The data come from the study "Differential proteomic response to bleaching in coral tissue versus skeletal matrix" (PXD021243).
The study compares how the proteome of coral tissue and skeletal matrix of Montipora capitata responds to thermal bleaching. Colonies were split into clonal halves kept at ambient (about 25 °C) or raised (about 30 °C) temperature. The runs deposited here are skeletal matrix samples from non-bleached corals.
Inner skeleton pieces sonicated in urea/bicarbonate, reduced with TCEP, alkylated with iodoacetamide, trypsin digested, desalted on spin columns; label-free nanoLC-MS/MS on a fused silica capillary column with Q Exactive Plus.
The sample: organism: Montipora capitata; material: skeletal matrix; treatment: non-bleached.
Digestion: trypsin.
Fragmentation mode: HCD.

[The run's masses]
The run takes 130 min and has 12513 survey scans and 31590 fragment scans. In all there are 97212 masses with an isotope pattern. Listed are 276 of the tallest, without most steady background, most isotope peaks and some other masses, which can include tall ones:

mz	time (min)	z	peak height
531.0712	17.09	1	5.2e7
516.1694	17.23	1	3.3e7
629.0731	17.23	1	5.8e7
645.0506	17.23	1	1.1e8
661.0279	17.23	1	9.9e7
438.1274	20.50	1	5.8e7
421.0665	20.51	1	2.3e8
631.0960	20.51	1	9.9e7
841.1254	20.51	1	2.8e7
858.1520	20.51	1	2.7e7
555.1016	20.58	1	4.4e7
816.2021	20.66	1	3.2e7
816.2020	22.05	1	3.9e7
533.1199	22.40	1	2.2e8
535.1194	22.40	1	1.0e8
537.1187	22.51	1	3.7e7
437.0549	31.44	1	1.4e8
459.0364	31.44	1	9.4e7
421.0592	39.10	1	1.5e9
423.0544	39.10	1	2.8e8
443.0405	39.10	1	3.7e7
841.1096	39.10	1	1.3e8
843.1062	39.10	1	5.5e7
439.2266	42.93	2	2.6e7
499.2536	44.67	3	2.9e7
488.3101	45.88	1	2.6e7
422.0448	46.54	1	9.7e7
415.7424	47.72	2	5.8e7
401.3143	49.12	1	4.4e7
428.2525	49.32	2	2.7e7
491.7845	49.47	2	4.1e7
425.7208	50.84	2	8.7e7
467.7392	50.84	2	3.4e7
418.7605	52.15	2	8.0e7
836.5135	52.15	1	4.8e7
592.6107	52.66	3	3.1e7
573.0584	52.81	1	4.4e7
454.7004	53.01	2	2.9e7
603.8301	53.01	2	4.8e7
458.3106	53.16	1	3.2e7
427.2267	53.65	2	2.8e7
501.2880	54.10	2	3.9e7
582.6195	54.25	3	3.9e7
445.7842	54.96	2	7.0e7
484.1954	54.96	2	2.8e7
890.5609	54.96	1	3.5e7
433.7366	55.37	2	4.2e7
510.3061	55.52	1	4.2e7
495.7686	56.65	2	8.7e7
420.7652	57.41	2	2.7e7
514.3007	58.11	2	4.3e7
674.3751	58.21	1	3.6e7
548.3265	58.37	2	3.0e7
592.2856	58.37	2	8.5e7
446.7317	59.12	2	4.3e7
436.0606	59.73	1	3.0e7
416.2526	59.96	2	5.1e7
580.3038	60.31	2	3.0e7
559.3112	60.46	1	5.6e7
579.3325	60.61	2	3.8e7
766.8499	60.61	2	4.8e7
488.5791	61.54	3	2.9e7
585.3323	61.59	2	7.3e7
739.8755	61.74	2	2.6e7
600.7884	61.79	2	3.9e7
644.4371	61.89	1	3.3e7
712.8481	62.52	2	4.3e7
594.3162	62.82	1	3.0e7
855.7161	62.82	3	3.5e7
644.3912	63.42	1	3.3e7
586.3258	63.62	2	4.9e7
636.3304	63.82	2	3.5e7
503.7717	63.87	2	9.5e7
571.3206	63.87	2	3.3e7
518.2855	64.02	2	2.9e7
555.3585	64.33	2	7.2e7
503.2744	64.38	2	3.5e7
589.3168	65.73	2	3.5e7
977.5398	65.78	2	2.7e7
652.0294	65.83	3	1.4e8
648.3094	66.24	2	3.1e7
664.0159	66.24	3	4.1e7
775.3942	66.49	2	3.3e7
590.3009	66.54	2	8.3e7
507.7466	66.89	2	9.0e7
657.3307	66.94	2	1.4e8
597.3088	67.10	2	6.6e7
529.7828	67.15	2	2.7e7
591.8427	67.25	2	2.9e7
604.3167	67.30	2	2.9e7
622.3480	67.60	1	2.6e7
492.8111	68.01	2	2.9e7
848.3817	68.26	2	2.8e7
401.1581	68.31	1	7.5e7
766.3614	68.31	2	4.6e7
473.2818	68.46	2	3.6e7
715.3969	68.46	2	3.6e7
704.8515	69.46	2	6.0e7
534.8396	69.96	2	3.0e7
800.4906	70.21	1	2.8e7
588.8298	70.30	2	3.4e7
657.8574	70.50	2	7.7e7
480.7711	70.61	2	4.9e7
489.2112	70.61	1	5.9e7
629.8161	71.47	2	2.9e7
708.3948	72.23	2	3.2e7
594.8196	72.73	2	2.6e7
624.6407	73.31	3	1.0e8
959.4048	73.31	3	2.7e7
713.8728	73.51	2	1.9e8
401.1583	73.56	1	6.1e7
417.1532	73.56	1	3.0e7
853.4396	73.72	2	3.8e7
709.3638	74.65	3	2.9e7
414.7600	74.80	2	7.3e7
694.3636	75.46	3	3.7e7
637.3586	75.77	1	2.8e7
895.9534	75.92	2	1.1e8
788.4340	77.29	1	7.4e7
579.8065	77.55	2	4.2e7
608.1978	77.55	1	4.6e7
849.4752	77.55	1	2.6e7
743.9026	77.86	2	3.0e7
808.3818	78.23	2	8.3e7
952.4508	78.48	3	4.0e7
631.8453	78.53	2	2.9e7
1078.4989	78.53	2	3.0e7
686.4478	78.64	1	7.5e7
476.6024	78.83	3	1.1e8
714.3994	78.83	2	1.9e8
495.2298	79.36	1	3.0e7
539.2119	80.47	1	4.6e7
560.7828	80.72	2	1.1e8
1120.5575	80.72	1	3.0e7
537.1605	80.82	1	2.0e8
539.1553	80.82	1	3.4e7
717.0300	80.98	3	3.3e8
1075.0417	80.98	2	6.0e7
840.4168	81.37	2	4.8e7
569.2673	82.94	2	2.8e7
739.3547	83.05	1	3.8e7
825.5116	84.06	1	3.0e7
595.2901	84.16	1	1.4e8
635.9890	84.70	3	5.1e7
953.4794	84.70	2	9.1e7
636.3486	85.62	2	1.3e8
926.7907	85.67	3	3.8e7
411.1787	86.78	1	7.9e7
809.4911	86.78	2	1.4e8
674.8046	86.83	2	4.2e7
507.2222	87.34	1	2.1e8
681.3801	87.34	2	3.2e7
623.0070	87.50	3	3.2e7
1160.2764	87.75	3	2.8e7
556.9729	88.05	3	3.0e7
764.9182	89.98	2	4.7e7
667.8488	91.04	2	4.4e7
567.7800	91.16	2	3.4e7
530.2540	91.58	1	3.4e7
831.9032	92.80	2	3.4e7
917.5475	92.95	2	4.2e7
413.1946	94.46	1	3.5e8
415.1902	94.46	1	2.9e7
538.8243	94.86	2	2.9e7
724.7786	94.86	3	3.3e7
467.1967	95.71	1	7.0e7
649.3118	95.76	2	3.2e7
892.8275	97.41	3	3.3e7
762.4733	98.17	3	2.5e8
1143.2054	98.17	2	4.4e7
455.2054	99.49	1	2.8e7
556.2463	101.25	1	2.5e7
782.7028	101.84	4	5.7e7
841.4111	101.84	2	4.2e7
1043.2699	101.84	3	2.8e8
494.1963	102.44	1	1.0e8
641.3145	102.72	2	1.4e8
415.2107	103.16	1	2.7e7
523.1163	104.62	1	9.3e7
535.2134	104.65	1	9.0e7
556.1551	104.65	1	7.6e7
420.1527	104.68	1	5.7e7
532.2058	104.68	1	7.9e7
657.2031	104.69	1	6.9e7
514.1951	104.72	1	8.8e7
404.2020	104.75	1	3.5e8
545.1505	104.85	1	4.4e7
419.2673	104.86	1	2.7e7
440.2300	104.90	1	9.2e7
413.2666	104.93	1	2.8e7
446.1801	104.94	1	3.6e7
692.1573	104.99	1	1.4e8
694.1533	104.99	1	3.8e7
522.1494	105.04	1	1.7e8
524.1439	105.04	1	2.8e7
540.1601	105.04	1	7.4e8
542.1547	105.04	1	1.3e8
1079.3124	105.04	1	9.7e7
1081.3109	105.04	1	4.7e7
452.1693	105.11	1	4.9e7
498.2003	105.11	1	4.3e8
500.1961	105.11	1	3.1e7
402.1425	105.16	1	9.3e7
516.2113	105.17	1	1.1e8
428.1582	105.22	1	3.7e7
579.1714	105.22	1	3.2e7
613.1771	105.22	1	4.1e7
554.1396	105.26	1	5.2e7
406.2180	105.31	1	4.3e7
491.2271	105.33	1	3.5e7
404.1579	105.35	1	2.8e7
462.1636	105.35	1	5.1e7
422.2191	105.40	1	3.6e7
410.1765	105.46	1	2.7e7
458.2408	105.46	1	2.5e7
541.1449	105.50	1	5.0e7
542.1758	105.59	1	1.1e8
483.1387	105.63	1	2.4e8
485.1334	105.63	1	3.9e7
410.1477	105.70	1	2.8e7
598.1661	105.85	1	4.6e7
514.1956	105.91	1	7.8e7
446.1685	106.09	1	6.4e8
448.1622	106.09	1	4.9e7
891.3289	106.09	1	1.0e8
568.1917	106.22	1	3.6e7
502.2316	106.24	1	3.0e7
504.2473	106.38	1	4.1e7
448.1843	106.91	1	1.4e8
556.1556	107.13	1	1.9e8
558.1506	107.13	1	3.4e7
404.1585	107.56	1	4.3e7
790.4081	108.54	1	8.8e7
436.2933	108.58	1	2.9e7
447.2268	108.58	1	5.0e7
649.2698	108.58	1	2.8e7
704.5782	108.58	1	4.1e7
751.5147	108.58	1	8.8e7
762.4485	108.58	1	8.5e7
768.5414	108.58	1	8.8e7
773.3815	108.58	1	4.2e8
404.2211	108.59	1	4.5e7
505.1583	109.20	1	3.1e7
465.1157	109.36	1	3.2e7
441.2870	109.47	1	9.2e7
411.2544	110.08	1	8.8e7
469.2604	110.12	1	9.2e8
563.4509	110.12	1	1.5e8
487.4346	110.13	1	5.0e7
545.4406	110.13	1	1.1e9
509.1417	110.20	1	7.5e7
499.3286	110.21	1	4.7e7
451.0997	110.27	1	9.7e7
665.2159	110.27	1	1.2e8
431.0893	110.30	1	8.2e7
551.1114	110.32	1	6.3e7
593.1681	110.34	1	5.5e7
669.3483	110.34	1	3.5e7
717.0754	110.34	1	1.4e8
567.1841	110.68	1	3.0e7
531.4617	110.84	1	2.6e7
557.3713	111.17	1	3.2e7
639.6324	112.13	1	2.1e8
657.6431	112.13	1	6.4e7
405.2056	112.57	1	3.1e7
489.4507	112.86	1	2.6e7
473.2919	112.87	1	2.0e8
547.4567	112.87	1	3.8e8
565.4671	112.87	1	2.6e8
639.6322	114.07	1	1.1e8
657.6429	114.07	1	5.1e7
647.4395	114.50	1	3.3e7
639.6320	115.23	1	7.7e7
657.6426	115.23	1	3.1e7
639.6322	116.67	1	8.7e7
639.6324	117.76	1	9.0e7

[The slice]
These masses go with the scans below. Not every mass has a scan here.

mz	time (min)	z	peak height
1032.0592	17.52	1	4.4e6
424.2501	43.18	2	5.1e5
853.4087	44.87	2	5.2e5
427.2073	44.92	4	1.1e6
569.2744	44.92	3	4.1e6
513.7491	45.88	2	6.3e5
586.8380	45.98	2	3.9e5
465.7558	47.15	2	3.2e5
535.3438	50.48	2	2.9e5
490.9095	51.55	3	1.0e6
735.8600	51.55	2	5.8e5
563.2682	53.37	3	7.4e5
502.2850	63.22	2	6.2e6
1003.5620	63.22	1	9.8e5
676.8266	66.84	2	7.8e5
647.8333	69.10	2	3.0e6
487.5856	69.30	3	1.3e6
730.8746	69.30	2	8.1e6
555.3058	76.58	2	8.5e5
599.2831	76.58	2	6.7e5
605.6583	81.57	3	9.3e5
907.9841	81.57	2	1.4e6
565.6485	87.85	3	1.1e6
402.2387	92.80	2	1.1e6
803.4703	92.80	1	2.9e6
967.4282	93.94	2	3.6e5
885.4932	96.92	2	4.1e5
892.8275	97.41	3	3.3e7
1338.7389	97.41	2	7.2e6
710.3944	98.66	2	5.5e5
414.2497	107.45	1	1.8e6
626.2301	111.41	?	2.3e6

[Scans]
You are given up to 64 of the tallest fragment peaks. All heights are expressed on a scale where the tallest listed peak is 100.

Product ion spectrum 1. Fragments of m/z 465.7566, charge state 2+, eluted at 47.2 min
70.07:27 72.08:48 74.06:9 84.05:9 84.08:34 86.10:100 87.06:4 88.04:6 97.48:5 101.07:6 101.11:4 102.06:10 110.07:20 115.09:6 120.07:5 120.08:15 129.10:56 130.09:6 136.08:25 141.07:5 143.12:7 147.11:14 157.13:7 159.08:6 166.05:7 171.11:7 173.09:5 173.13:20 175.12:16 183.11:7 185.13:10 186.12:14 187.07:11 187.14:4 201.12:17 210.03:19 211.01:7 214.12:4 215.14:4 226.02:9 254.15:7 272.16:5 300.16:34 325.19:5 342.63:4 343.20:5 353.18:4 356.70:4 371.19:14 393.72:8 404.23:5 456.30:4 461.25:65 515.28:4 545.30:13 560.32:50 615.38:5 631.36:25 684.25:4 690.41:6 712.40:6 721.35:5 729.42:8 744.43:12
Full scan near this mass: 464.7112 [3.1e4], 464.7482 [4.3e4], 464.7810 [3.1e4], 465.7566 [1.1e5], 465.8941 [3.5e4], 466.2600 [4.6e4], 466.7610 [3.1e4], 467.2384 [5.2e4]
Shortlist:
1. ADLAVGAASR, 0.99
Matched peaks:
V immonium: 72.08
L/I immonium: 86.10
D immonium: 88.04
int AV-CO: 143.12
int LA-CO: 157.13
a2: 159.08
int AV: 171.11
y1: 175.12
int LA: 185.13
b2: 187.07
a3: 272.16
b3: 300.16
a4: 343.20
b4-H2O: 353.18
b4: 371.19
y4: 404.23
y5: 461.25
y6: 560.32
y7: 631.36

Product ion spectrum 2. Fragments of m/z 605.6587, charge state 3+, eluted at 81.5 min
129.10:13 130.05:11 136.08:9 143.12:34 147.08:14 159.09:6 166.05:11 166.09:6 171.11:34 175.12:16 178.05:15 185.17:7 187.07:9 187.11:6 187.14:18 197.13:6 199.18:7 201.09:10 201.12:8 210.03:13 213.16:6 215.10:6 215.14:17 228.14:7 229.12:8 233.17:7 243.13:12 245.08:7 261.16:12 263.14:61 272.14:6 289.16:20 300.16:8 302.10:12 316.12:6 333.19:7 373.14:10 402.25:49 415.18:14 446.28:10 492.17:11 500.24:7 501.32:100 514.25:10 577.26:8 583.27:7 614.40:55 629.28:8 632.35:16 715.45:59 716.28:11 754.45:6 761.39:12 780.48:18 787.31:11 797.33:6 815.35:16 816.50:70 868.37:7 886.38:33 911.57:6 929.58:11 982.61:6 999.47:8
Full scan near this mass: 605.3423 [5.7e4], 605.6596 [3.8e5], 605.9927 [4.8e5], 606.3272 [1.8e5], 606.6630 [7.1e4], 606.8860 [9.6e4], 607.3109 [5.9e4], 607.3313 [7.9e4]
Shortlist:
1. VAEDVDGEALTTLVLNR, 0.99
Matched peaks:
a2: 143.12
b2: 171.11
y1: 175.12
int LV-CO: 185.17
int GE: 187.07
int DV-CO: 187.11
int LT-CO: 187.14
int LT-H2O: 197.13
int AE: 201.09
int LV: 213.16
int DV: 215.10
int LT: 215.14
int LN: 228.14
int ED: 245.08
y2-NH3: 272.14
y2: 289.16
b3: 300.16
int DGE: 302.10
int AED: 316.12
int DGEA: 373.14
y3: 402.25
b4: 415.18
y4: 501.32
b5: 514.25
y5: 614.40
b6: 629.28
y6: 715.45
b8-H2O: 797.33
b8: 815.35
y7: 816.50
b9-H2O: 868.37
b9: 886.38
y8-H2O: 911.57
y8: 929.58
y9-H2O: 982.61
b10: 999.47

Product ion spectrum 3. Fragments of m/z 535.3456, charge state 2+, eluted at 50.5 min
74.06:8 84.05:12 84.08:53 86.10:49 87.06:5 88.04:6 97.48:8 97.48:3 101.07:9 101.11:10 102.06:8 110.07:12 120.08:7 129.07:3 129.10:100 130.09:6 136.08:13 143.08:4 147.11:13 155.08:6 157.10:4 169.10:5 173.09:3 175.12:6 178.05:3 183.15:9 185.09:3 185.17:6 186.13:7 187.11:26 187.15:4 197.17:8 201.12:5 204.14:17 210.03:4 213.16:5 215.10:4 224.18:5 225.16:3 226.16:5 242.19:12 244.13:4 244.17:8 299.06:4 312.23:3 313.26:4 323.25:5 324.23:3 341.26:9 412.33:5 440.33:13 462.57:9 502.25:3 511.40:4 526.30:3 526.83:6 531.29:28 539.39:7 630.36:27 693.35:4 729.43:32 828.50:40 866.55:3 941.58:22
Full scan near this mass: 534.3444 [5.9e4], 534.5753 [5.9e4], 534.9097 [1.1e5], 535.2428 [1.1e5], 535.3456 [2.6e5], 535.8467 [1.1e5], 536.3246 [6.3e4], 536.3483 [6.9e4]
Shortlist:
1. KLVVVGGGGVGK, 0.90
Matched peaks:
K-NH3 immonium: 84.08
L/I immonium: 86.10
a1: 101.11
y1-H2O: 129.10
y1-NH3: 130.09
y1: 147.11
int VG: 157.10
int LV-CO: 185.17
y2-H2O: 186.13
y2-NH3: 187.11
y2: 204.14
int LV: 213.16
b2-H2O: 224.18
b2-NH3: 225.16
b2: 242.19
int LVV: 312.23
a3: 313.26
b3-H2O: 323.25
b3-NH3: 324.23
b3: 341.26
a4: 412.33
b4: 440.33
a5: 511.40
prec-NH3(2+): 526.83
y7: 531.29
b5: 539.39
y8: 630.36
y9: 729.43
y10: 828.50
b10: 866.55
y11: 941.58

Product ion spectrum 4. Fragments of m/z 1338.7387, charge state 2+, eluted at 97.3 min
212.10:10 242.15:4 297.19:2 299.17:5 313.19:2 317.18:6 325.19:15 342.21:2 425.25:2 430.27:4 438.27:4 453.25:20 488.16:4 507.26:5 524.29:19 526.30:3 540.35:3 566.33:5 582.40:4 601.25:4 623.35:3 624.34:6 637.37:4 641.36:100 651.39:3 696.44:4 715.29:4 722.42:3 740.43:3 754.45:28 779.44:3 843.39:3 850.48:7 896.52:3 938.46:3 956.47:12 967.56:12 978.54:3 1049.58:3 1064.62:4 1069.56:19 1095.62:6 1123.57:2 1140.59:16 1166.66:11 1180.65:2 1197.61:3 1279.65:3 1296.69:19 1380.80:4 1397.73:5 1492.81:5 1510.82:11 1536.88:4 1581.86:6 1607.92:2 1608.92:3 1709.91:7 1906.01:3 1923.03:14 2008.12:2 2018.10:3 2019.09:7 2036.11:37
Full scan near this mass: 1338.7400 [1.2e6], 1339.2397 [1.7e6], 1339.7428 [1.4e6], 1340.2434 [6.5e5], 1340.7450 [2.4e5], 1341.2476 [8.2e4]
Shortlist:
1. NDEELNKLLAGVTIAQGGVLPNIQAV, 0.99
Matched peaks:
int PN: 212.10
int IQ: 242.15
y3-H2O: 299.17
int IAQ: 313.19
y3: 317.18
int LPN: 325.19
y4: 430.27
int LPNI: 438.27
int PNIQ: 453.25
b4: 488.16
int PNIQA: 524.29
b5: 601.25
y6-NH3: 624.34
y6: 641.36
b6: 715.29
y7: 754.45
b7: 843.39
b8-H2O: 938.46
b8: 956.47
y10: 967.56
b9: 1069.56
y11: 1095.62
b10-NH3: 1123.57
b10: 1140.59
y12: 1166.66
b23(2+): 1180.65
b11: 1197.61
b12-NH3: 1279.65
b12: 1296.69
y14: 1380.80
b13: 1397.73
b14-H2O: 1492.81
b14: 1510.82
y16: 1536.88
b15: 1581.86
y17: 1607.92
y17 13C: 1608.92
b16: 1709.91
b19-NH3: 1906.01
b19: 1923.03
a20: 2008.12
b20-H2O: 2018.10
b20-NH3: 2019.09
b20: 2036.11

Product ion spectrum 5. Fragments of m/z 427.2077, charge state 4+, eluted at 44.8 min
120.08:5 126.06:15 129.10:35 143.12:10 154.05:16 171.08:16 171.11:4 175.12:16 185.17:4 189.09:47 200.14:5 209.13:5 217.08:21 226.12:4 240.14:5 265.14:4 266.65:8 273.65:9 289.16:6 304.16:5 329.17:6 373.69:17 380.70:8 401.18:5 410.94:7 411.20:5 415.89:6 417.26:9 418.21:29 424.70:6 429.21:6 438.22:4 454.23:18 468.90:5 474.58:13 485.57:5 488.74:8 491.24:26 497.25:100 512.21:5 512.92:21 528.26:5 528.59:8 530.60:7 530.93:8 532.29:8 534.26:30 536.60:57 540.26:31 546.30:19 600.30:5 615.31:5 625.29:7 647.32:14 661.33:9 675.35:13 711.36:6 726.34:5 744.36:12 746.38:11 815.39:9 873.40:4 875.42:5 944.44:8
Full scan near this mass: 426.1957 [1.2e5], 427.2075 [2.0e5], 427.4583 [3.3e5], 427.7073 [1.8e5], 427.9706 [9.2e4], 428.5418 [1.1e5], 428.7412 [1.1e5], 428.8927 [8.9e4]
Shortlist:
1. SEEN(deam)RITEAEKNER, 0.85
2. SEENR(cit)ITEAEKNER, 0.10
The doubt is over which residue is modified.
Matched peaks, taking the likeliest candidate:
y1: 175.12
a2: 189.09
b2: 217.08
y4-NH3(2+): 265.14
y4(2+): 273.65
y2: 304.16
y5-H2O(2+): 329.17
y6(2+): 373.69
y3-NH3: 401.18
y10(3+): 415.89
y3: 418.21
y7-H2O(2+): 429.21
y7(2+): 438.22
y11(3+): 454.23
y8(2+): 488.74
y12(3+): 497.25
y13(3+): 540.26
y4: 546.30
y5: 675.35
y6: 746.38
y7: 875.42

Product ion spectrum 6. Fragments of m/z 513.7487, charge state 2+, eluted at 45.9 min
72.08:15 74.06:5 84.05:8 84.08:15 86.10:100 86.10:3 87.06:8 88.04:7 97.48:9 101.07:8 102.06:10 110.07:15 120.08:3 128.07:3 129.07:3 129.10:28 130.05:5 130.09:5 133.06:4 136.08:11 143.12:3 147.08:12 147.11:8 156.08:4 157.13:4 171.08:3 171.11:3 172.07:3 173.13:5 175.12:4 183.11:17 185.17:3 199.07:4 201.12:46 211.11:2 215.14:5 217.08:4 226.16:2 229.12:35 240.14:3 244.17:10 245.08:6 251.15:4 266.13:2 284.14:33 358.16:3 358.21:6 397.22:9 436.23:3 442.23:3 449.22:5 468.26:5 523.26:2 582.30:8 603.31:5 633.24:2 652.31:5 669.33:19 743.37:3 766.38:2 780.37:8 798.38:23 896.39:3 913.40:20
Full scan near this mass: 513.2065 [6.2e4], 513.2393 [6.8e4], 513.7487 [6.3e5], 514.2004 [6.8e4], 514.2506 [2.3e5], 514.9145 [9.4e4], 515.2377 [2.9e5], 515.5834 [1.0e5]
Shortlist:
1. LDESNALHQ, 0.99
Matched peaks:
E-H2O immonium: 84.05
L/I immonium: 86.10
N immonium: 87.06
D immonium: 88.04
Q immonium: 101.07
E immonium: 102.06
H immonium: 110.07
y1-H2O: 129.07
y1-NH3: 130.05
y1: 147.08
int ES-H2O: 199.07
a2: 201.12
b2-H2O: 211.11
int ES: 217.08
b2: 229.12
int DE: 245.08
int LH: 251.15
y2-H2O: 266.13
y2: 284.14
b3: 358.16
y3: 397.22
int NALH: 436.23
y4: 468.26
y5: 582.30
y6-NH3: 652.31
y6: 669.33
y7-H2O: 780.37
y7: 798.38
y8-NH3: 896.39
y8: 913.40

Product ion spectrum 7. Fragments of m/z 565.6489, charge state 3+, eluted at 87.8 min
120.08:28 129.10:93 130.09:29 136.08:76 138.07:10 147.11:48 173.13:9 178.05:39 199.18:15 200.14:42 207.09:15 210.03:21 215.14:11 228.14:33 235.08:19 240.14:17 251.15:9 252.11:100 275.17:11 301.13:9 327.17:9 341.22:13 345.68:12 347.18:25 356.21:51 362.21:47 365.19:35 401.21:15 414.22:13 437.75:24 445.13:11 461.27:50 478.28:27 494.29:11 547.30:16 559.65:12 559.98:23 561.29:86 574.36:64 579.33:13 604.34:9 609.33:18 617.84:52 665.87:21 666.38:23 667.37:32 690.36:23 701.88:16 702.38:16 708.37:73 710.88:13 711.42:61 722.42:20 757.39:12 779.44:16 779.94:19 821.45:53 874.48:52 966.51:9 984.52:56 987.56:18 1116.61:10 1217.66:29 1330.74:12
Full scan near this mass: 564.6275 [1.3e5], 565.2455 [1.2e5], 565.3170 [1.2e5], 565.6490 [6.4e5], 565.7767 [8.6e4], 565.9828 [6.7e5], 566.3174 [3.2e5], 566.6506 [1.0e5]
Shortlist:
1. HNILTEIYHIVSQK, 0.99
Matched peaks:
y1-H2O: 129.10
y1-NH3: 130.09
Y immonium: 136.08
y1: 147.11
int NI-CO: 200.14
int LT: 215.14
int NI: 228.14
b2-NH3: 235.08
int HI: 251.15
b2: 252.11
y2: 275.17
int YH: 301.13
int NIL: 341.22
b6-H2O(2+): 345.68
b3-H2O: 347.18
y6(2+): 356.21
y3: 362.21
b3: 365.19
int IYH: 414.22
y7(2+): 437.75
y4: 461.27
b4: 478.28
y8(2+): 494.29
prec-H2O(3+): 559.65
prec-NH3(3+): 559.98
b9(2+): 561.29
y5: 574.36
b5: 579.33
y10(2+): 609.33
b10(2+): 617.84
y11(2+): 665.87
y11(2+) 13C: 666.38
b11(2+): 667.37
b6-H2O: 690.36
b12-H2O(2+): 701.88
b12-H2O(2+) 13C: 702.38
b6: 708.37
b12(2+): 710.88
y6: 711.42
y12(2+): 722.42
y13(2+): 779.44
y13(2+) 13C: 779.94
b7: 821.45
y7: 874.48
b8-H2O: 966.51
b8: 984.52
y8: 987.56
y9: 1116.61
y10: 1217.66
y11: 1330.74

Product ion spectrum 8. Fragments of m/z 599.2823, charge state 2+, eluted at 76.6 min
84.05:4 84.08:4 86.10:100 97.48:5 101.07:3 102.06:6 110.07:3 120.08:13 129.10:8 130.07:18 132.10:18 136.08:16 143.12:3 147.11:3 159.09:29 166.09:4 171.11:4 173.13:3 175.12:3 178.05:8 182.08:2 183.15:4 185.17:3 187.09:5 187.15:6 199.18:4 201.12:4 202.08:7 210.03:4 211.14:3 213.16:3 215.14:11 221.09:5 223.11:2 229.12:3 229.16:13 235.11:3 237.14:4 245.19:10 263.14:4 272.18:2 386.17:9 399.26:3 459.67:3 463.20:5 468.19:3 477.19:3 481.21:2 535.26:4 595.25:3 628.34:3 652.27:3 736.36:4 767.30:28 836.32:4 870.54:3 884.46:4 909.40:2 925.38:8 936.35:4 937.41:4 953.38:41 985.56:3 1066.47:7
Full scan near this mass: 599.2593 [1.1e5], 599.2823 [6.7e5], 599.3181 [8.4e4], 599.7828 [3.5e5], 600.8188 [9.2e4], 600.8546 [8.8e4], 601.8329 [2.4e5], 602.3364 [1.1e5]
Shortlist:
1. VHDENGDWLI, 0.99
Matched peaks:
E-H2O immonium: 84.05
L/I immonium: 86.10
E immonium: 102.06
H immonium: 110.07
y1: 132.10
W immonium: 159.09
b2: 237.14
y2: 245.19
b4-H2O: 463.20
b8-H2O(2+): 468.19
b8(2+): 477.19
b4: 481.21
b5: 595.25
b6: 652.27
b7: 767.30
a8: 925.38
b8-NH3: 936.35
b8: 953.38
b9: 1066.47

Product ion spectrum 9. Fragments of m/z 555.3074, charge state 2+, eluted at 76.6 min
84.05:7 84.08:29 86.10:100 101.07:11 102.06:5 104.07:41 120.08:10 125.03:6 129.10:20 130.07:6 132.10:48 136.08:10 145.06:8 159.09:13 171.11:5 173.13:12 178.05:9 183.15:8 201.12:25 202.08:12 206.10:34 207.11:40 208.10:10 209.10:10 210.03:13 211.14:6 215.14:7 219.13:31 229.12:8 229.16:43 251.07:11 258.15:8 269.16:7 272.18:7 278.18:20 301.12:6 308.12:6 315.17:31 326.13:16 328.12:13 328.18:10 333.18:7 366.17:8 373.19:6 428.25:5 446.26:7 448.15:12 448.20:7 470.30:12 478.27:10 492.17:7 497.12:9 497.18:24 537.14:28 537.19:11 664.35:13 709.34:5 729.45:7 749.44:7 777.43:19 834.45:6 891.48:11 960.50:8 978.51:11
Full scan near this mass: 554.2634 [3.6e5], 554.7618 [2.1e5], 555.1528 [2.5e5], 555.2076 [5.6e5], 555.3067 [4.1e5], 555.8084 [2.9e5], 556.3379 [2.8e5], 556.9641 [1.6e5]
Shortlist:
1. KYSVWIGGSI, 0.99
Matched peaks:
K-NH3 immonium: 84.08
L/I immonium: 86.10
y1: 132.10
Y immonium: 136.08
W immonium: 159.09
y2-H2O: 201.12
int GGS: 202.08
y2: 219.13
y3-H2O: 258.15
y4-H2O: 315.17
y4: 333.18
int SVW: 373.19
y5-H2O: 428.25
y5: 446.26
b4: 478.27
b5: 664.35
a6: 749.44
b6: 777.43
b7: 834.45
b8: 891.48
b9-H2O: 960.50
b9: 978.51

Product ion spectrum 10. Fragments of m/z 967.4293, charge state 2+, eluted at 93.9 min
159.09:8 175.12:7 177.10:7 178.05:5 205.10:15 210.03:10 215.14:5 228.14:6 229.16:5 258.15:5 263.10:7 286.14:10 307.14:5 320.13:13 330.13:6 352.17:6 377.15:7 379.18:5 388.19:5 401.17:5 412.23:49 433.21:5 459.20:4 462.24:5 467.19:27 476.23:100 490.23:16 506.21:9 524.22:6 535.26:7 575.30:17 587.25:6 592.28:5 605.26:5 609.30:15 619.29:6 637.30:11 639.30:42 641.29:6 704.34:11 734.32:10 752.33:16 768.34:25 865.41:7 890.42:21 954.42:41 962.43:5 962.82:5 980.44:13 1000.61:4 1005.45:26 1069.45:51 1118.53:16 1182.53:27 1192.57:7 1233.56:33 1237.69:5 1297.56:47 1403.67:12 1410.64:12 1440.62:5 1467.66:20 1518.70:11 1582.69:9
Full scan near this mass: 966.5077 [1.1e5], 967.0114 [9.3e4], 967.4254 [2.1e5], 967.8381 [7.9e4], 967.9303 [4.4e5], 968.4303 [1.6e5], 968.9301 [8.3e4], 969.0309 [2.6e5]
Shortlist:
1. FGFDGLDLDWEYPGM(ox)R, 0.95
Matched peaks:
W immonium: 159.09
y1: 175.12
a2: 177.10
b2: 205.10
int FD: 263.10
int DGL: 286.14
int GFD: 320.13
b3: 352.17
int GFDG: 377.15
y3: 379.18
int DGLD: 401.17
y4-CH4SO: 412.23
int FDGL: 433.21
y4-NH3: 459.20
b4: 467.19
y4: 476.23
b5-H2O: 506.21
b5: 524.22
y5-CH4SO: 575.30
a6: 609.30
b6-H2O: 619.29
b6: 637.30
y5: 639.30
y6-CH4SO: 704.34
b7: 752.33
y6: 768.34
b8: 865.41
y7-CH4SO: 890.42
y7: 954.42
b9-H2O: 962.43
b9: 980.44
y8-CH4SO: 1005.45
y8: 1069.45
y9-CH4SO: 1118.53
y9: 1182.53
y10-CH4SO: 1233.56
y10: 1297.56
y12-CH4SO: 1403.67
y11: 1410.64
b12-H2O: 1440.62
y12: 1467.66
y13-CH4SO: 1518.70
y13: 1582.69

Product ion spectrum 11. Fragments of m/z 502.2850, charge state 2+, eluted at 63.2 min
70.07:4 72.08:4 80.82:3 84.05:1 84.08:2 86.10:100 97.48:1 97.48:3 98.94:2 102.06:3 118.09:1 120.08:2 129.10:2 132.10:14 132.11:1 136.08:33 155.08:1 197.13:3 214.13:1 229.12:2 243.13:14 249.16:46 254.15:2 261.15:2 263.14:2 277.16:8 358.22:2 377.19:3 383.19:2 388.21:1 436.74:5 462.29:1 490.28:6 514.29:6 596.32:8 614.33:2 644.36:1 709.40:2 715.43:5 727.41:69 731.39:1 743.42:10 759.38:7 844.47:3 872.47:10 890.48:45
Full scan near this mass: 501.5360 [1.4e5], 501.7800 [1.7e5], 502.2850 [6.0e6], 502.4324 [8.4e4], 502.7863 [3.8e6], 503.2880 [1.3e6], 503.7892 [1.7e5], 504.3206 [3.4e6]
Shortlist:
1. IYGRPGVEL, 0.99
Matched peaks:
P immonium: 70.07
V immonium: 72.08
E-H2O immonium: 84.05
L/I immonium: 86.10
E immonium: 102.06
y1: 132.10
Y immonium: 136.08
int PG: 155.08
int GR: 214.13
int VE: 229.12
y2-H2O: 243.13
a2: 249.16
int PGV: 254.15
y2: 261.15
b2: 277.16
int YGR: 377.19
int PGVE: 383.19
b8(2+): 436.74
a4: 462.29
b4: 490.28
y5: 514.29
b6: 644.36
y7-H2O: 709.40
a7: 715.43
y7: 727.41
b7: 743.42
a8: 844.47
b8: 872.47
y8: 890.48

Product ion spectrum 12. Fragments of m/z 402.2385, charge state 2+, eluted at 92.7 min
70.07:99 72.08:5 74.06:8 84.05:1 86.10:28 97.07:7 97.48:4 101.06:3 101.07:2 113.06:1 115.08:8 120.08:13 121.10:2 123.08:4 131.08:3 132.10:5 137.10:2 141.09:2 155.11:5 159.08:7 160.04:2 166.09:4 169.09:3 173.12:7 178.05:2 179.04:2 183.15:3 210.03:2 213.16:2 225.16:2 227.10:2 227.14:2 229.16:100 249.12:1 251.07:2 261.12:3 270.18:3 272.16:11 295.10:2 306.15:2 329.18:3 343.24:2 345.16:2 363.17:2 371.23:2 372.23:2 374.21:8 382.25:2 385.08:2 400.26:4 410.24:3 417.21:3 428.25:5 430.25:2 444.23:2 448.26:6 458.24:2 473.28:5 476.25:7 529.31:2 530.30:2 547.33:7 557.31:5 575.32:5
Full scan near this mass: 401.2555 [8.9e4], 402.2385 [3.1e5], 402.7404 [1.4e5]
Shortlist:
1. TGLVGFPI, 0.98
Matched peaks:
P immonium: 70.07
V immonium: 72.08
a1: 74.06
L/I immonium: 86.10
F immonium: 120.08
a2: 131.08
y1: 132.10
b2: 159.08
int LV: 213.16
y2: 229.16
int GLV: 270.18
b3: 272.16
a4: 343.24
b4: 371.23
a5: 400.26
b5-H2O: 410.24
b5: 428.25
a6: 547.33
b6-H2O: 557.31
b6: 575.32

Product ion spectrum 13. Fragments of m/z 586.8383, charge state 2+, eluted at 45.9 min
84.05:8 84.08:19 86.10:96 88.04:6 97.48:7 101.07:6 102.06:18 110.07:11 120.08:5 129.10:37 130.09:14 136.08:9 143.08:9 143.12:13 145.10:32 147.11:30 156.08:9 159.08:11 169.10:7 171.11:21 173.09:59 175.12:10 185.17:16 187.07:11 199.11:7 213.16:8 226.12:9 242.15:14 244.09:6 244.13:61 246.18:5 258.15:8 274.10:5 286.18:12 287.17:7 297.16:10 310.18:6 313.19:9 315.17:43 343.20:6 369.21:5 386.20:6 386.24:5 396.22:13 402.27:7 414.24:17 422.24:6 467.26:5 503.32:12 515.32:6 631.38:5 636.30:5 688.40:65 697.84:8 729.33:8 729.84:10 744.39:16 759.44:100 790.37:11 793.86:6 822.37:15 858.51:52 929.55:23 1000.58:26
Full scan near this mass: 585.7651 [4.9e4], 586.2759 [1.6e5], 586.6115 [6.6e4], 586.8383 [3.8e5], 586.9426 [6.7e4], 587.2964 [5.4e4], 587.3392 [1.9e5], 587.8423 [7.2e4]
Shortlist:
1. TAAAVAGQSGVIK, 0.99
Matched peaks:
Q-NH3 immonium: 84.05
K-NH3 immonium: 84.08
L/I immonium: 86.10
Q immonium: 101.07
y1-H2O: 129.10
y1-NH3: 130.09
int AA: 143.08
int AV-CO: 143.12
a2: 145.10
y1: 147.11
int AV: 171.11
b2: 173.09
int VI-CO: 185.17
int VI: 213.16
b3-H2O: 226.12
int AAV: 242.15
b3: 244.13
a4: 287.17
b4-H2O: 297.16
int AAAV: 313.19
b4: 315.17
a5: 386.24
b5-H2O: 396.22
b5: 414.24
b6-H2O: 467.26
y5: 503.32
y6: 631.38
y7: 688.40
y8: 759.44
y9: 858.51
y10: 929.55
y11: 1000.58

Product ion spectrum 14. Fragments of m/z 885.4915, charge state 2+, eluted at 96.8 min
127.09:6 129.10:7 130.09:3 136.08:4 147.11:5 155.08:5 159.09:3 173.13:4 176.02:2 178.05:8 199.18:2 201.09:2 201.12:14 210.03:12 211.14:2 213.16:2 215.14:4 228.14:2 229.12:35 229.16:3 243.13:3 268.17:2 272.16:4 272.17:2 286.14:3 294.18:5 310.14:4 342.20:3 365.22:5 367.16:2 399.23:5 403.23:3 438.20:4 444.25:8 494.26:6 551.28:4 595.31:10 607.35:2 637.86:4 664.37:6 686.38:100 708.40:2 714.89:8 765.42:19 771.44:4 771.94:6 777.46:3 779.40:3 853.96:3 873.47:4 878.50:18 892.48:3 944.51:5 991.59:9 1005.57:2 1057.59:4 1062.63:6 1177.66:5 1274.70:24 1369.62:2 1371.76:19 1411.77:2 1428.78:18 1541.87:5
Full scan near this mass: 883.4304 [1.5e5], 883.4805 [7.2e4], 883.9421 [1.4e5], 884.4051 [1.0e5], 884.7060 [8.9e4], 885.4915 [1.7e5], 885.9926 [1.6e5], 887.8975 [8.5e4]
Shortlist:
1. VELGPPDAILGITEAFK, 0.99
Matched peaks:
int GP-CO: 127.09
y1-H2O: 129.10
y1-NH3: 130.09
y1: 147.11
int GP: 155.08
int EA: 201.09
a2: 201.12
int IT: 215.14
b2: 229.12
int EL: 243.13
int LGP: 268.17
int GIT: 272.16
y2: 294.18
int PPD: 310.14
b3: 342.20
y3: 365.22
int GPPD: 367.16
b4: 399.23
y4: 494.26
y5: 595.31
int PPDAIL: 607.35
y12(2+): 637.86
y13(2+): 686.38
y6: 708.40
y14(2+): 714.89
y7: 765.42
y15(2+): 771.44
y15(2+) 13C: 771.94
b8: 779.40
y8: 878.50
b9: 892.48
y9: 991.59
b10: 1005.57
y10: 1062.63
y11: 1177.66
y12: 1274.70
y13: 1371.76
y14: 1428.78
y15: 1541.87

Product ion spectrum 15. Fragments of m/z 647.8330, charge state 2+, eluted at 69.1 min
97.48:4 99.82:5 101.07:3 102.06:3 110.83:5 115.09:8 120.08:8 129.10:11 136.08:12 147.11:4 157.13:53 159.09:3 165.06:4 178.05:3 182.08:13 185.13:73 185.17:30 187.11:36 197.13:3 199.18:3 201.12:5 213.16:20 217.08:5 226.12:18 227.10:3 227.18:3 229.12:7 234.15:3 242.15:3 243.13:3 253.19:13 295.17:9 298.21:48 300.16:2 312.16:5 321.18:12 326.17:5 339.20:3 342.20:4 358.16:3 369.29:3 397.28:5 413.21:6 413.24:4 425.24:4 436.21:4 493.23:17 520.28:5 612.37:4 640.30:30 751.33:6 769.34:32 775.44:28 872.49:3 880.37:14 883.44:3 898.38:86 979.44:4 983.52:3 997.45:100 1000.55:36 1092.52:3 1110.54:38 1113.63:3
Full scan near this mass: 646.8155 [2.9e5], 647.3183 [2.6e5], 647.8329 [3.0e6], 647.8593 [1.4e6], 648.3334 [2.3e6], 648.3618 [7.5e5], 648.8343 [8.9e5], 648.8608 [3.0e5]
Shortlist:
1. ALIVEEFGDSSK, 0.99
Matched peaks:
E immonium: 102.06
F immonium: 120.08
y1-H2O: 129.10
y1: 147.11
a2: 157.13
b2: 185.13
int IV-CO: 185.17
int LI-CO: 199.18
int VE-CO: 201.12
int IV: 213.16
int LI: 227.18
int VE: 229.12
y2: 234.15
b3: 298.21
y3: 321.18
int IVE: 342.20
int VEE: 358.16
a4: 369.29
b4: 397.28
y4: 436.21
y5: 493.23
y6: 640.30
y7-H2O: 751.33
y7: 769.34
y8-H2O: 880.37
y8: 898.38
y9-H2O: 979.44
y9: 997.45
y10-H2O: 1092.52
y10: 1110.54

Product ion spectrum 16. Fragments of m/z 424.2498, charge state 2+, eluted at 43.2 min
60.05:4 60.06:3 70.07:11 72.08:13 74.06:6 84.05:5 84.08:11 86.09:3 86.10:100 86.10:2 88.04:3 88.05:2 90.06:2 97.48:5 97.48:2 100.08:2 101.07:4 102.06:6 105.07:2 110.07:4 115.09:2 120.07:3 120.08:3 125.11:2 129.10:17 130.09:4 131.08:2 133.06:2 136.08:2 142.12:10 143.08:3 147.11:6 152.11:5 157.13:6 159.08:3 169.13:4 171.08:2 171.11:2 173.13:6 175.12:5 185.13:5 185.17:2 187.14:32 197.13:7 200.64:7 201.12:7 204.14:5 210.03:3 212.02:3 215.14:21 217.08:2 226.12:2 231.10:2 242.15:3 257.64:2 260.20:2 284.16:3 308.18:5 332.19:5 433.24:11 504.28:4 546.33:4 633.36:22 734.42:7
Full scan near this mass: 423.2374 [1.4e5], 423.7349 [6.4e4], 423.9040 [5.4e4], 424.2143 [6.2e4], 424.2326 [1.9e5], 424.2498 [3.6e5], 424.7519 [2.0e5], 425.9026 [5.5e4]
Shortlist:
1. LTSITQGK, 0.99
Matched peaks:
S immonium: 60.05
T immonium: 74.06
Q-NH3 immonium: 84.05
K-NH3 immonium: 84.08
L/I immonium: 86.10
Q immonium: 101.07
y1-H2O: 129.10
y1-NH3: 130.09
y1: 147.11
int SI-CO: 173.13
a2: 187.14
b2-H2O: 197.13
int SI: 201.12
y2: 204.14
b2: 215.14
b3-H2O: 284.16
y6-H2O(2+): 308.18
y3: 332.19
y4: 433.24
y5: 546.33
y6: 633.36

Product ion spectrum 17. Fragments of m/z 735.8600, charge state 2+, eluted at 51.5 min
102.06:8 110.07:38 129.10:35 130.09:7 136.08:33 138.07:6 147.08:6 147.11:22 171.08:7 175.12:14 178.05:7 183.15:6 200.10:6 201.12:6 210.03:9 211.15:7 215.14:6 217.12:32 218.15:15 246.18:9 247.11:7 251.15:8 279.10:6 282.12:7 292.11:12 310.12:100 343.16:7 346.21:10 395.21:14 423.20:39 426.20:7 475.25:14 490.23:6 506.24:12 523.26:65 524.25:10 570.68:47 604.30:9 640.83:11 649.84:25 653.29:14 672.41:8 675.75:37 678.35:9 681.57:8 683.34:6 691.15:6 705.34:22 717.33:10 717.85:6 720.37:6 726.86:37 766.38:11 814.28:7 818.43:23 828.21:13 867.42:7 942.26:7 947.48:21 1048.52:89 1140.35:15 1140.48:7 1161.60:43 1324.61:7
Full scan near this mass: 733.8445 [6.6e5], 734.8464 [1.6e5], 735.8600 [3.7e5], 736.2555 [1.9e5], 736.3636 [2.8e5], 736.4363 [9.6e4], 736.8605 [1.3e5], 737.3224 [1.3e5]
Shortlist:
1. DGHLTELTEEQAK, 0.99
Matched peaks:
E immonium: 102.06
H immonium: 110.07
y1-H2O: 129.10
y1-NH3: 130.09
y1: 147.11
int QA: 200.10
y2-NH3: 201.12
int LT: 215.14
y2: 218.15
int HL: 251.15
a3: 282.12
b3-H2O: 292.11
b3: 310.12
y3: 346.21
a4: 395.21
b4: 423.20
y4: 475.25
b5-H2O: 506.24
b5: 524.25
y5: 604.30
y11-H2O(2+): 640.83
y11(2+): 649.84
b6: 653.29
y12(2+): 678.35
y6: 705.34
prec-H2O(2+): 726.86
b7: 766.38
y7: 818.43
b8: 867.42
y8: 947.48
y9: 1048.52
y10: 1161.60
b12: 1324.61

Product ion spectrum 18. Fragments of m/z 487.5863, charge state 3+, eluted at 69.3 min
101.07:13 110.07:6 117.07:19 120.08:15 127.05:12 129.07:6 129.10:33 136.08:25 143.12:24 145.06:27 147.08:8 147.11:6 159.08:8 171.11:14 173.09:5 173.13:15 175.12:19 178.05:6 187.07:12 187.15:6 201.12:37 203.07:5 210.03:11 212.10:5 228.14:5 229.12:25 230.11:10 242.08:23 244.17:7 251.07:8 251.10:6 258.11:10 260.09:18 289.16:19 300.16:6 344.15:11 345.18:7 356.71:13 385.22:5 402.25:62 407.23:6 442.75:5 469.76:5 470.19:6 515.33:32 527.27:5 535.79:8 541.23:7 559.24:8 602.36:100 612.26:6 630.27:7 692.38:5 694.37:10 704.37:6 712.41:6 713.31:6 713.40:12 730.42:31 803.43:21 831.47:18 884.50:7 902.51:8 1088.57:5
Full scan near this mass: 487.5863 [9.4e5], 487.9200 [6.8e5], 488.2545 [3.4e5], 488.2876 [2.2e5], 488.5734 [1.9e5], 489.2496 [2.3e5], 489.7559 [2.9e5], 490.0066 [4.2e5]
Shortlist:
1. GSDLDAATQSLLNR, 0.99
Matched peaks:
Q immonium: 101.07
a2: 117.07
b2-H2O: 127.05
b2: 145.06
int DA-CO: 159.08
int AT: 173.09
int SL-CO: 173.13
y1: 175.12
int DA: 187.07
int SL: 201.12
int SD: 203.07
int TQ-H2O: 212.10
int LN: 228.14
int DL: 229.12
int TQ: 230.11
b3-H2O: 242.08
int DAA: 258.11
b3: 260.09
y2: 289.16
int LDA: 300.16
int DLD: 344.15
y6-H2O(2+): 356.71
y3-NH3: 385.22
y3: 402.25
y7-H2O(2+): 407.23
y8-H2O(2+): 442.75
b5-H2O: 470.19
y4: 515.33
y10-H2O(2+): 535.79
b6-H2O: 541.23
b6: 559.24
y5: 602.36
b7-H2O: 612.26
b7: 630.27
y6-H2O: 712.41
b8-H2O: 713.31
y6-NH3: 713.40
y6: 730.42
y7: 831.47
y8-H2O: 884.50
y8: 902.51
y10: 1088.57

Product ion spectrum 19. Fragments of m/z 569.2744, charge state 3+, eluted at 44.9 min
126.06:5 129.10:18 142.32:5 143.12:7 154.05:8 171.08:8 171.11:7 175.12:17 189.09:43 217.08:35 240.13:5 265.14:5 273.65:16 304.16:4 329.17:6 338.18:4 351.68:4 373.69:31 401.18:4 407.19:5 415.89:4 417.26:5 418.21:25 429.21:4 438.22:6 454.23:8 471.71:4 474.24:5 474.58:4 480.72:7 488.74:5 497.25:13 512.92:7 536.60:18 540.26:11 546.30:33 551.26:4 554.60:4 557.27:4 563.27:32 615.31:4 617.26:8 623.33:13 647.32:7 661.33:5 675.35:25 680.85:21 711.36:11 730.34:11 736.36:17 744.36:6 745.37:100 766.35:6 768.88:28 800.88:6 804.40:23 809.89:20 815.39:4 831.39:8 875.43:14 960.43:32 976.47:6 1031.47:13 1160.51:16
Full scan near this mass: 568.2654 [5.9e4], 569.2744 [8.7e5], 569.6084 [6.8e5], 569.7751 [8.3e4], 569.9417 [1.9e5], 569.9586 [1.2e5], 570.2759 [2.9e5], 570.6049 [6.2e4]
Same neutral mass as scan 5, in a different charge state and at about the same time. Recurring here: that scan's y5, y6(2+), y7, y7(2+), y8(2+), y11(3+), y12(3+) and y13(3+).
Shortlist:
1. SEEN(deam)RITEAEKNER, 0.99
Matched peaks:
y1: 175.12
a2: 189.09
b2: 217.08
y4-NH3(2+): 265.14
y4(2+): 273.65
y2: 304.16
y5-H2O(2+): 329.17
y5(2+): 338.18
y6(2+): 373.69
y3-NH3: 401.18
b7-H2O(2+): 407.19
y3: 418.21
y7-H2O(2+): 429.21
y7(2+): 438.22
y11(3+): 454.23
b8-H2O(2+): 471.71
b8(2+): 480.72
y8(2+): 488.74
y12(3+): 497.25
y13(3+): 540.26
y4: 546.30
prec-H2O(3+): 563.27
b5: 617.26
y10(2+): 623.33
y5: 675.35
y11(2+): 680.85
b6: 730.34
y12-H2O(2+): 736.36
y12(2+): 745.37
b13(2+): 766.35
y13-H2O(2+): 800.88
y13(2+): 809.89
b7: 831.39
y7: 875.43
b8: 960.43
y8: 976.47
b9: 1031.47
b10: 1160.51

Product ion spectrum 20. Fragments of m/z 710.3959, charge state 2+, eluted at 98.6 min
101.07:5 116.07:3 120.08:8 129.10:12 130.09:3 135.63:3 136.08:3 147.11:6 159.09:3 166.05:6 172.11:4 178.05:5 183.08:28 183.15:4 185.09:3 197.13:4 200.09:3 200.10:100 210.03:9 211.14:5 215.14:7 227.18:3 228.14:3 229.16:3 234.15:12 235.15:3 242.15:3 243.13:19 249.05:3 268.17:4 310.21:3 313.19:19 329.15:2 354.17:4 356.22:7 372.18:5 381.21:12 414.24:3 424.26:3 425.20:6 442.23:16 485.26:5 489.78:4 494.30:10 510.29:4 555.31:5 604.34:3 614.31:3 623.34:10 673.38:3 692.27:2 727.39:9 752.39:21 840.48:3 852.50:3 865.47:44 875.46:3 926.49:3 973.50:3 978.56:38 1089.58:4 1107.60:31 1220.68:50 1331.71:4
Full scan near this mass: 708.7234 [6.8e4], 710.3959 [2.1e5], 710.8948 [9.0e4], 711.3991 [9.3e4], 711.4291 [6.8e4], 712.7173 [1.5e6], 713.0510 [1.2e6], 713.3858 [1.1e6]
Shortlist:
1. AQLEILEELFSK, 0.99
Matched peaks:
Q immonium: 101.07
F immonium: 120.08
y1-H2O: 129.10
y1-NH3: 130.09
y1: 147.11
a2: 172.11
b2-NH3: 183.08
b2: 200.10
int LE-CO: 215.14
int IL: 227.18
y2: 234.15
int QL: 242.15
int LE: 243.13
b3: 313.19
int LEE-H2O: 354.17
int LEI: 356.22
int LEE: 372.18
y3: 381.21
a4: 414.24
b4-NH3: 425.20
b4: 442.23
int EILE: 485.26
y4: 494.30
b5: 555.31
y5: 623.34
y6: 752.39
y7: 865.47
b8: 926.49
y8: 978.56
y9-H2O: 1089.58
y9: 1107.60
y10: 1220.68
y11-NH3: 1331.71

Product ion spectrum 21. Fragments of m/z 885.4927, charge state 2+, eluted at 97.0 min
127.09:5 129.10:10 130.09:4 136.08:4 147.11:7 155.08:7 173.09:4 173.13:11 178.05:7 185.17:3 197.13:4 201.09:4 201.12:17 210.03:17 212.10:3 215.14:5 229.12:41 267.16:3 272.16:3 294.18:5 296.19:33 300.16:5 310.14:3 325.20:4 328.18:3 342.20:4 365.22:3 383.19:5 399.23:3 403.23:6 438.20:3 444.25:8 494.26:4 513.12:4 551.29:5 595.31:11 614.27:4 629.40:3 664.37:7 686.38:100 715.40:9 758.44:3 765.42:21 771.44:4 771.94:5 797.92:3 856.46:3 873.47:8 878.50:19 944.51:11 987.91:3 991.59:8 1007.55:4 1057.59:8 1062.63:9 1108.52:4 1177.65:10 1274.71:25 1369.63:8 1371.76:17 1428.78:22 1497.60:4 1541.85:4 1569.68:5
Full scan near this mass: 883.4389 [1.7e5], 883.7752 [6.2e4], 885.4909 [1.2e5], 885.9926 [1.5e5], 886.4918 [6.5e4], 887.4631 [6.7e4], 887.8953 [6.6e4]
Same precursor as scan 14 and at about the same time. Recurring here: that scan's y9, y10, y11, y12, y13, y13(2+), y14 and y15(2+).
Shortlist:
1. VELGPPDAILGITEAFK, 0.99
Matched peaks:
int GP-CO: 127.09
y1-H2O: 129.10
y1-NH3: 130.09
y1: 147.11
int GP: 155.08
int EA-CO: 173.09
int IT-H2O: 197.13
int EA: 201.09
a2: 201.12
int IT: 215.14
b2: 229.12
int GIT: 272.16
y2: 294.18
int ELG: 300.16
int PPD: 310.14
b3: 342.20
y3: 365.22
b4: 399.23
y4: 494.26
y5: 595.31
y13(2+): 686.38
y7: 765.42
y15(2+): 771.44
y15(2+) 13C: 771.94
y8: 878.50
y9: 991.59
y10: 1062.63
y11: 1177.65
y12: 1274.71
y13: 1371.76
y14: 1428.78

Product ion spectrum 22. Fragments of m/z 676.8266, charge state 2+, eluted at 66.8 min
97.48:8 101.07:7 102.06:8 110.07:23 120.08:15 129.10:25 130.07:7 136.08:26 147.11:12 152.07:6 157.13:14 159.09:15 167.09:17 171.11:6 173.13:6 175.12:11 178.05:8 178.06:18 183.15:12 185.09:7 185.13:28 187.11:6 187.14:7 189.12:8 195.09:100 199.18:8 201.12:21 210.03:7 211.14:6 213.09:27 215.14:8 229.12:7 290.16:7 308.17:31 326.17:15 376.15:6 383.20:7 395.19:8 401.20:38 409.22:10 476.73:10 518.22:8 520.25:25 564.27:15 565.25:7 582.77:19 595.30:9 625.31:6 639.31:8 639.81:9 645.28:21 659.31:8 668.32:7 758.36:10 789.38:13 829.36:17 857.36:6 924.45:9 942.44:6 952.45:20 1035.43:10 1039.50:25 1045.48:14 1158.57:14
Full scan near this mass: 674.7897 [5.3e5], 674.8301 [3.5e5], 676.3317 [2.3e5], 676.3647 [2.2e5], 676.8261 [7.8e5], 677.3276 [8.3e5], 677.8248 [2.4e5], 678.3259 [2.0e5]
Shortlist:
1. GHLTWGHYPDLG, 0.99
Matched peaks:
H immonium: 110.07
Y immonium: 136.08
W immonium: 159.09
a2: 167.09
y2-H2O: 171.11
int PD-CO: 185.09
int LT-CO: 187.14
y2: 189.12
b2: 195.09
int DL-CO: 201.12
int PD: 213.09
int LT: 215.14
int DL: 229.12
b3-H2O: 290.16
b3: 308.17
int PDL: 326.17
int YPD: 376.15
y4-H2O: 383.20
b7(2+): 395.19
y4: 401.20
b4: 409.22
b8(2+): 476.73
y5: 564.27
b10(2+): 582.77
b5: 595.30
b11(2+): 639.31
b11(2+) 13C: 639.81
prec-NH3(2+): 668.32
b7: 789.38
a8: 924.45
b8: 952.45
y9: 1045.48
y10: 1158.57

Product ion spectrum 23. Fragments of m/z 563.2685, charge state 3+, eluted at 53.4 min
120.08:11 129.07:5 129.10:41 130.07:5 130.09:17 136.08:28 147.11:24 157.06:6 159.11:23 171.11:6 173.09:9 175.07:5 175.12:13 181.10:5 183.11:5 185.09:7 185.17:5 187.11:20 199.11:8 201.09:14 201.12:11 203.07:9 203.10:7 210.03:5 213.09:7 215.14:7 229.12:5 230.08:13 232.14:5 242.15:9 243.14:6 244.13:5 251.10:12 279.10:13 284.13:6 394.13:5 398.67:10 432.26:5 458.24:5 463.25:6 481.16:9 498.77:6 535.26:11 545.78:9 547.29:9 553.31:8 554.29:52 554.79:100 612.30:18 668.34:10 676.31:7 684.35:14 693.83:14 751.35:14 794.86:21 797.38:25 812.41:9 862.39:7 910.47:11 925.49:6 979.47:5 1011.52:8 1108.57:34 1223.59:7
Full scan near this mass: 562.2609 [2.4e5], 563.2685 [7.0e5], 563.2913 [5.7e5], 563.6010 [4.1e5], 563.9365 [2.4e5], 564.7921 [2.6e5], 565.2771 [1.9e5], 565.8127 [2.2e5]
Shortlist:
1. VSDYDPTIEDSYRK, 0.99
Matched peaks:
y1-H2O: 129.10
y1-NH3: 130.09
Y immonium: 136.08
y1: 147.11
a2: 159.11
int PT-CO: 171.11
int SD-CO: 175.07
int PT-H2O: 181.10
int DP-CO: 185.09
b2: 187.11
int PT: 199.11
int SD: 203.07
int DP: 213.09
int TI: 215.14
int IE: 243.14
int SY: 251.10
int DY: 279.10
b3-H2O: 284.13
int DYD: 394.13
int SDYD: 481.16
y4: 553.31
y9(2+): 554.79
y10(2+): 612.30
y5: 668.34
y11(2+): 693.83
y12(2+): 751.35
y13(2+): 794.86
y6: 797.38
y7: 910.47
y8: 1011.52
y9: 1108.57
y10: 1223.59

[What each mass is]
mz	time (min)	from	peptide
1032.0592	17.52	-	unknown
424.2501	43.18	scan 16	LTSITQGK
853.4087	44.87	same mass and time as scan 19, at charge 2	SEEN(deam)RITEAEKNER
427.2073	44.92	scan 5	SEEN(deam)RITEAEKNER (site uncertain)
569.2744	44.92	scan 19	SEEN(deam)RITEAEKNER
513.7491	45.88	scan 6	LDESNALHQ
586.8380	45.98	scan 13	TAAAVAGQSGVIK
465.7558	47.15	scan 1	ADLAVGAASR
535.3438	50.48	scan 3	KLVVVGGGGVGK
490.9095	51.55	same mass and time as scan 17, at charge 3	DGHLTELTEEQAK
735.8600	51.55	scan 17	DGHLTELTEEQAK
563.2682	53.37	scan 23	VSDYDPTIEDSYRK
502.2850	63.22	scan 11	IYGRPGVEL
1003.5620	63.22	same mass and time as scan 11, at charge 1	IYGRPGVEL
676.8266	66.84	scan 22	GHLTWGHYPDLG
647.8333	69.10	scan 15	ALIVEEFGDSSK
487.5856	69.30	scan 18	GSDLDAATQSLLNR
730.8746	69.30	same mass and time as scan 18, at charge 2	GSDLDAATQSLLNR
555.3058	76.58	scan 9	KYSVWIGGSI
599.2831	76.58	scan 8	VHDENGDWLI
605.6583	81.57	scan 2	VAEDVDGEALTTLVLNR
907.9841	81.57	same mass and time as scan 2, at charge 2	VAEDVDGEALTTLVLNR
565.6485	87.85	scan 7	HNILTEIYHIVSQK
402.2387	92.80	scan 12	TGLVGFPI
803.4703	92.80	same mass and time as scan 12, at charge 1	TGLVGFPI
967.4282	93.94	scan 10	FGFDGLDLDWEYPGM(ox)R
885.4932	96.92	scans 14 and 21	VELGPPDAILGITEAFK
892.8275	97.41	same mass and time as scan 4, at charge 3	NDEELNKLLAGVTIAQGGVLPNIQAV
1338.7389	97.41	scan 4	NDEELNKLLAGVTIAQGGVLPNIQAV
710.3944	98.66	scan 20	AQLEILEELFSK
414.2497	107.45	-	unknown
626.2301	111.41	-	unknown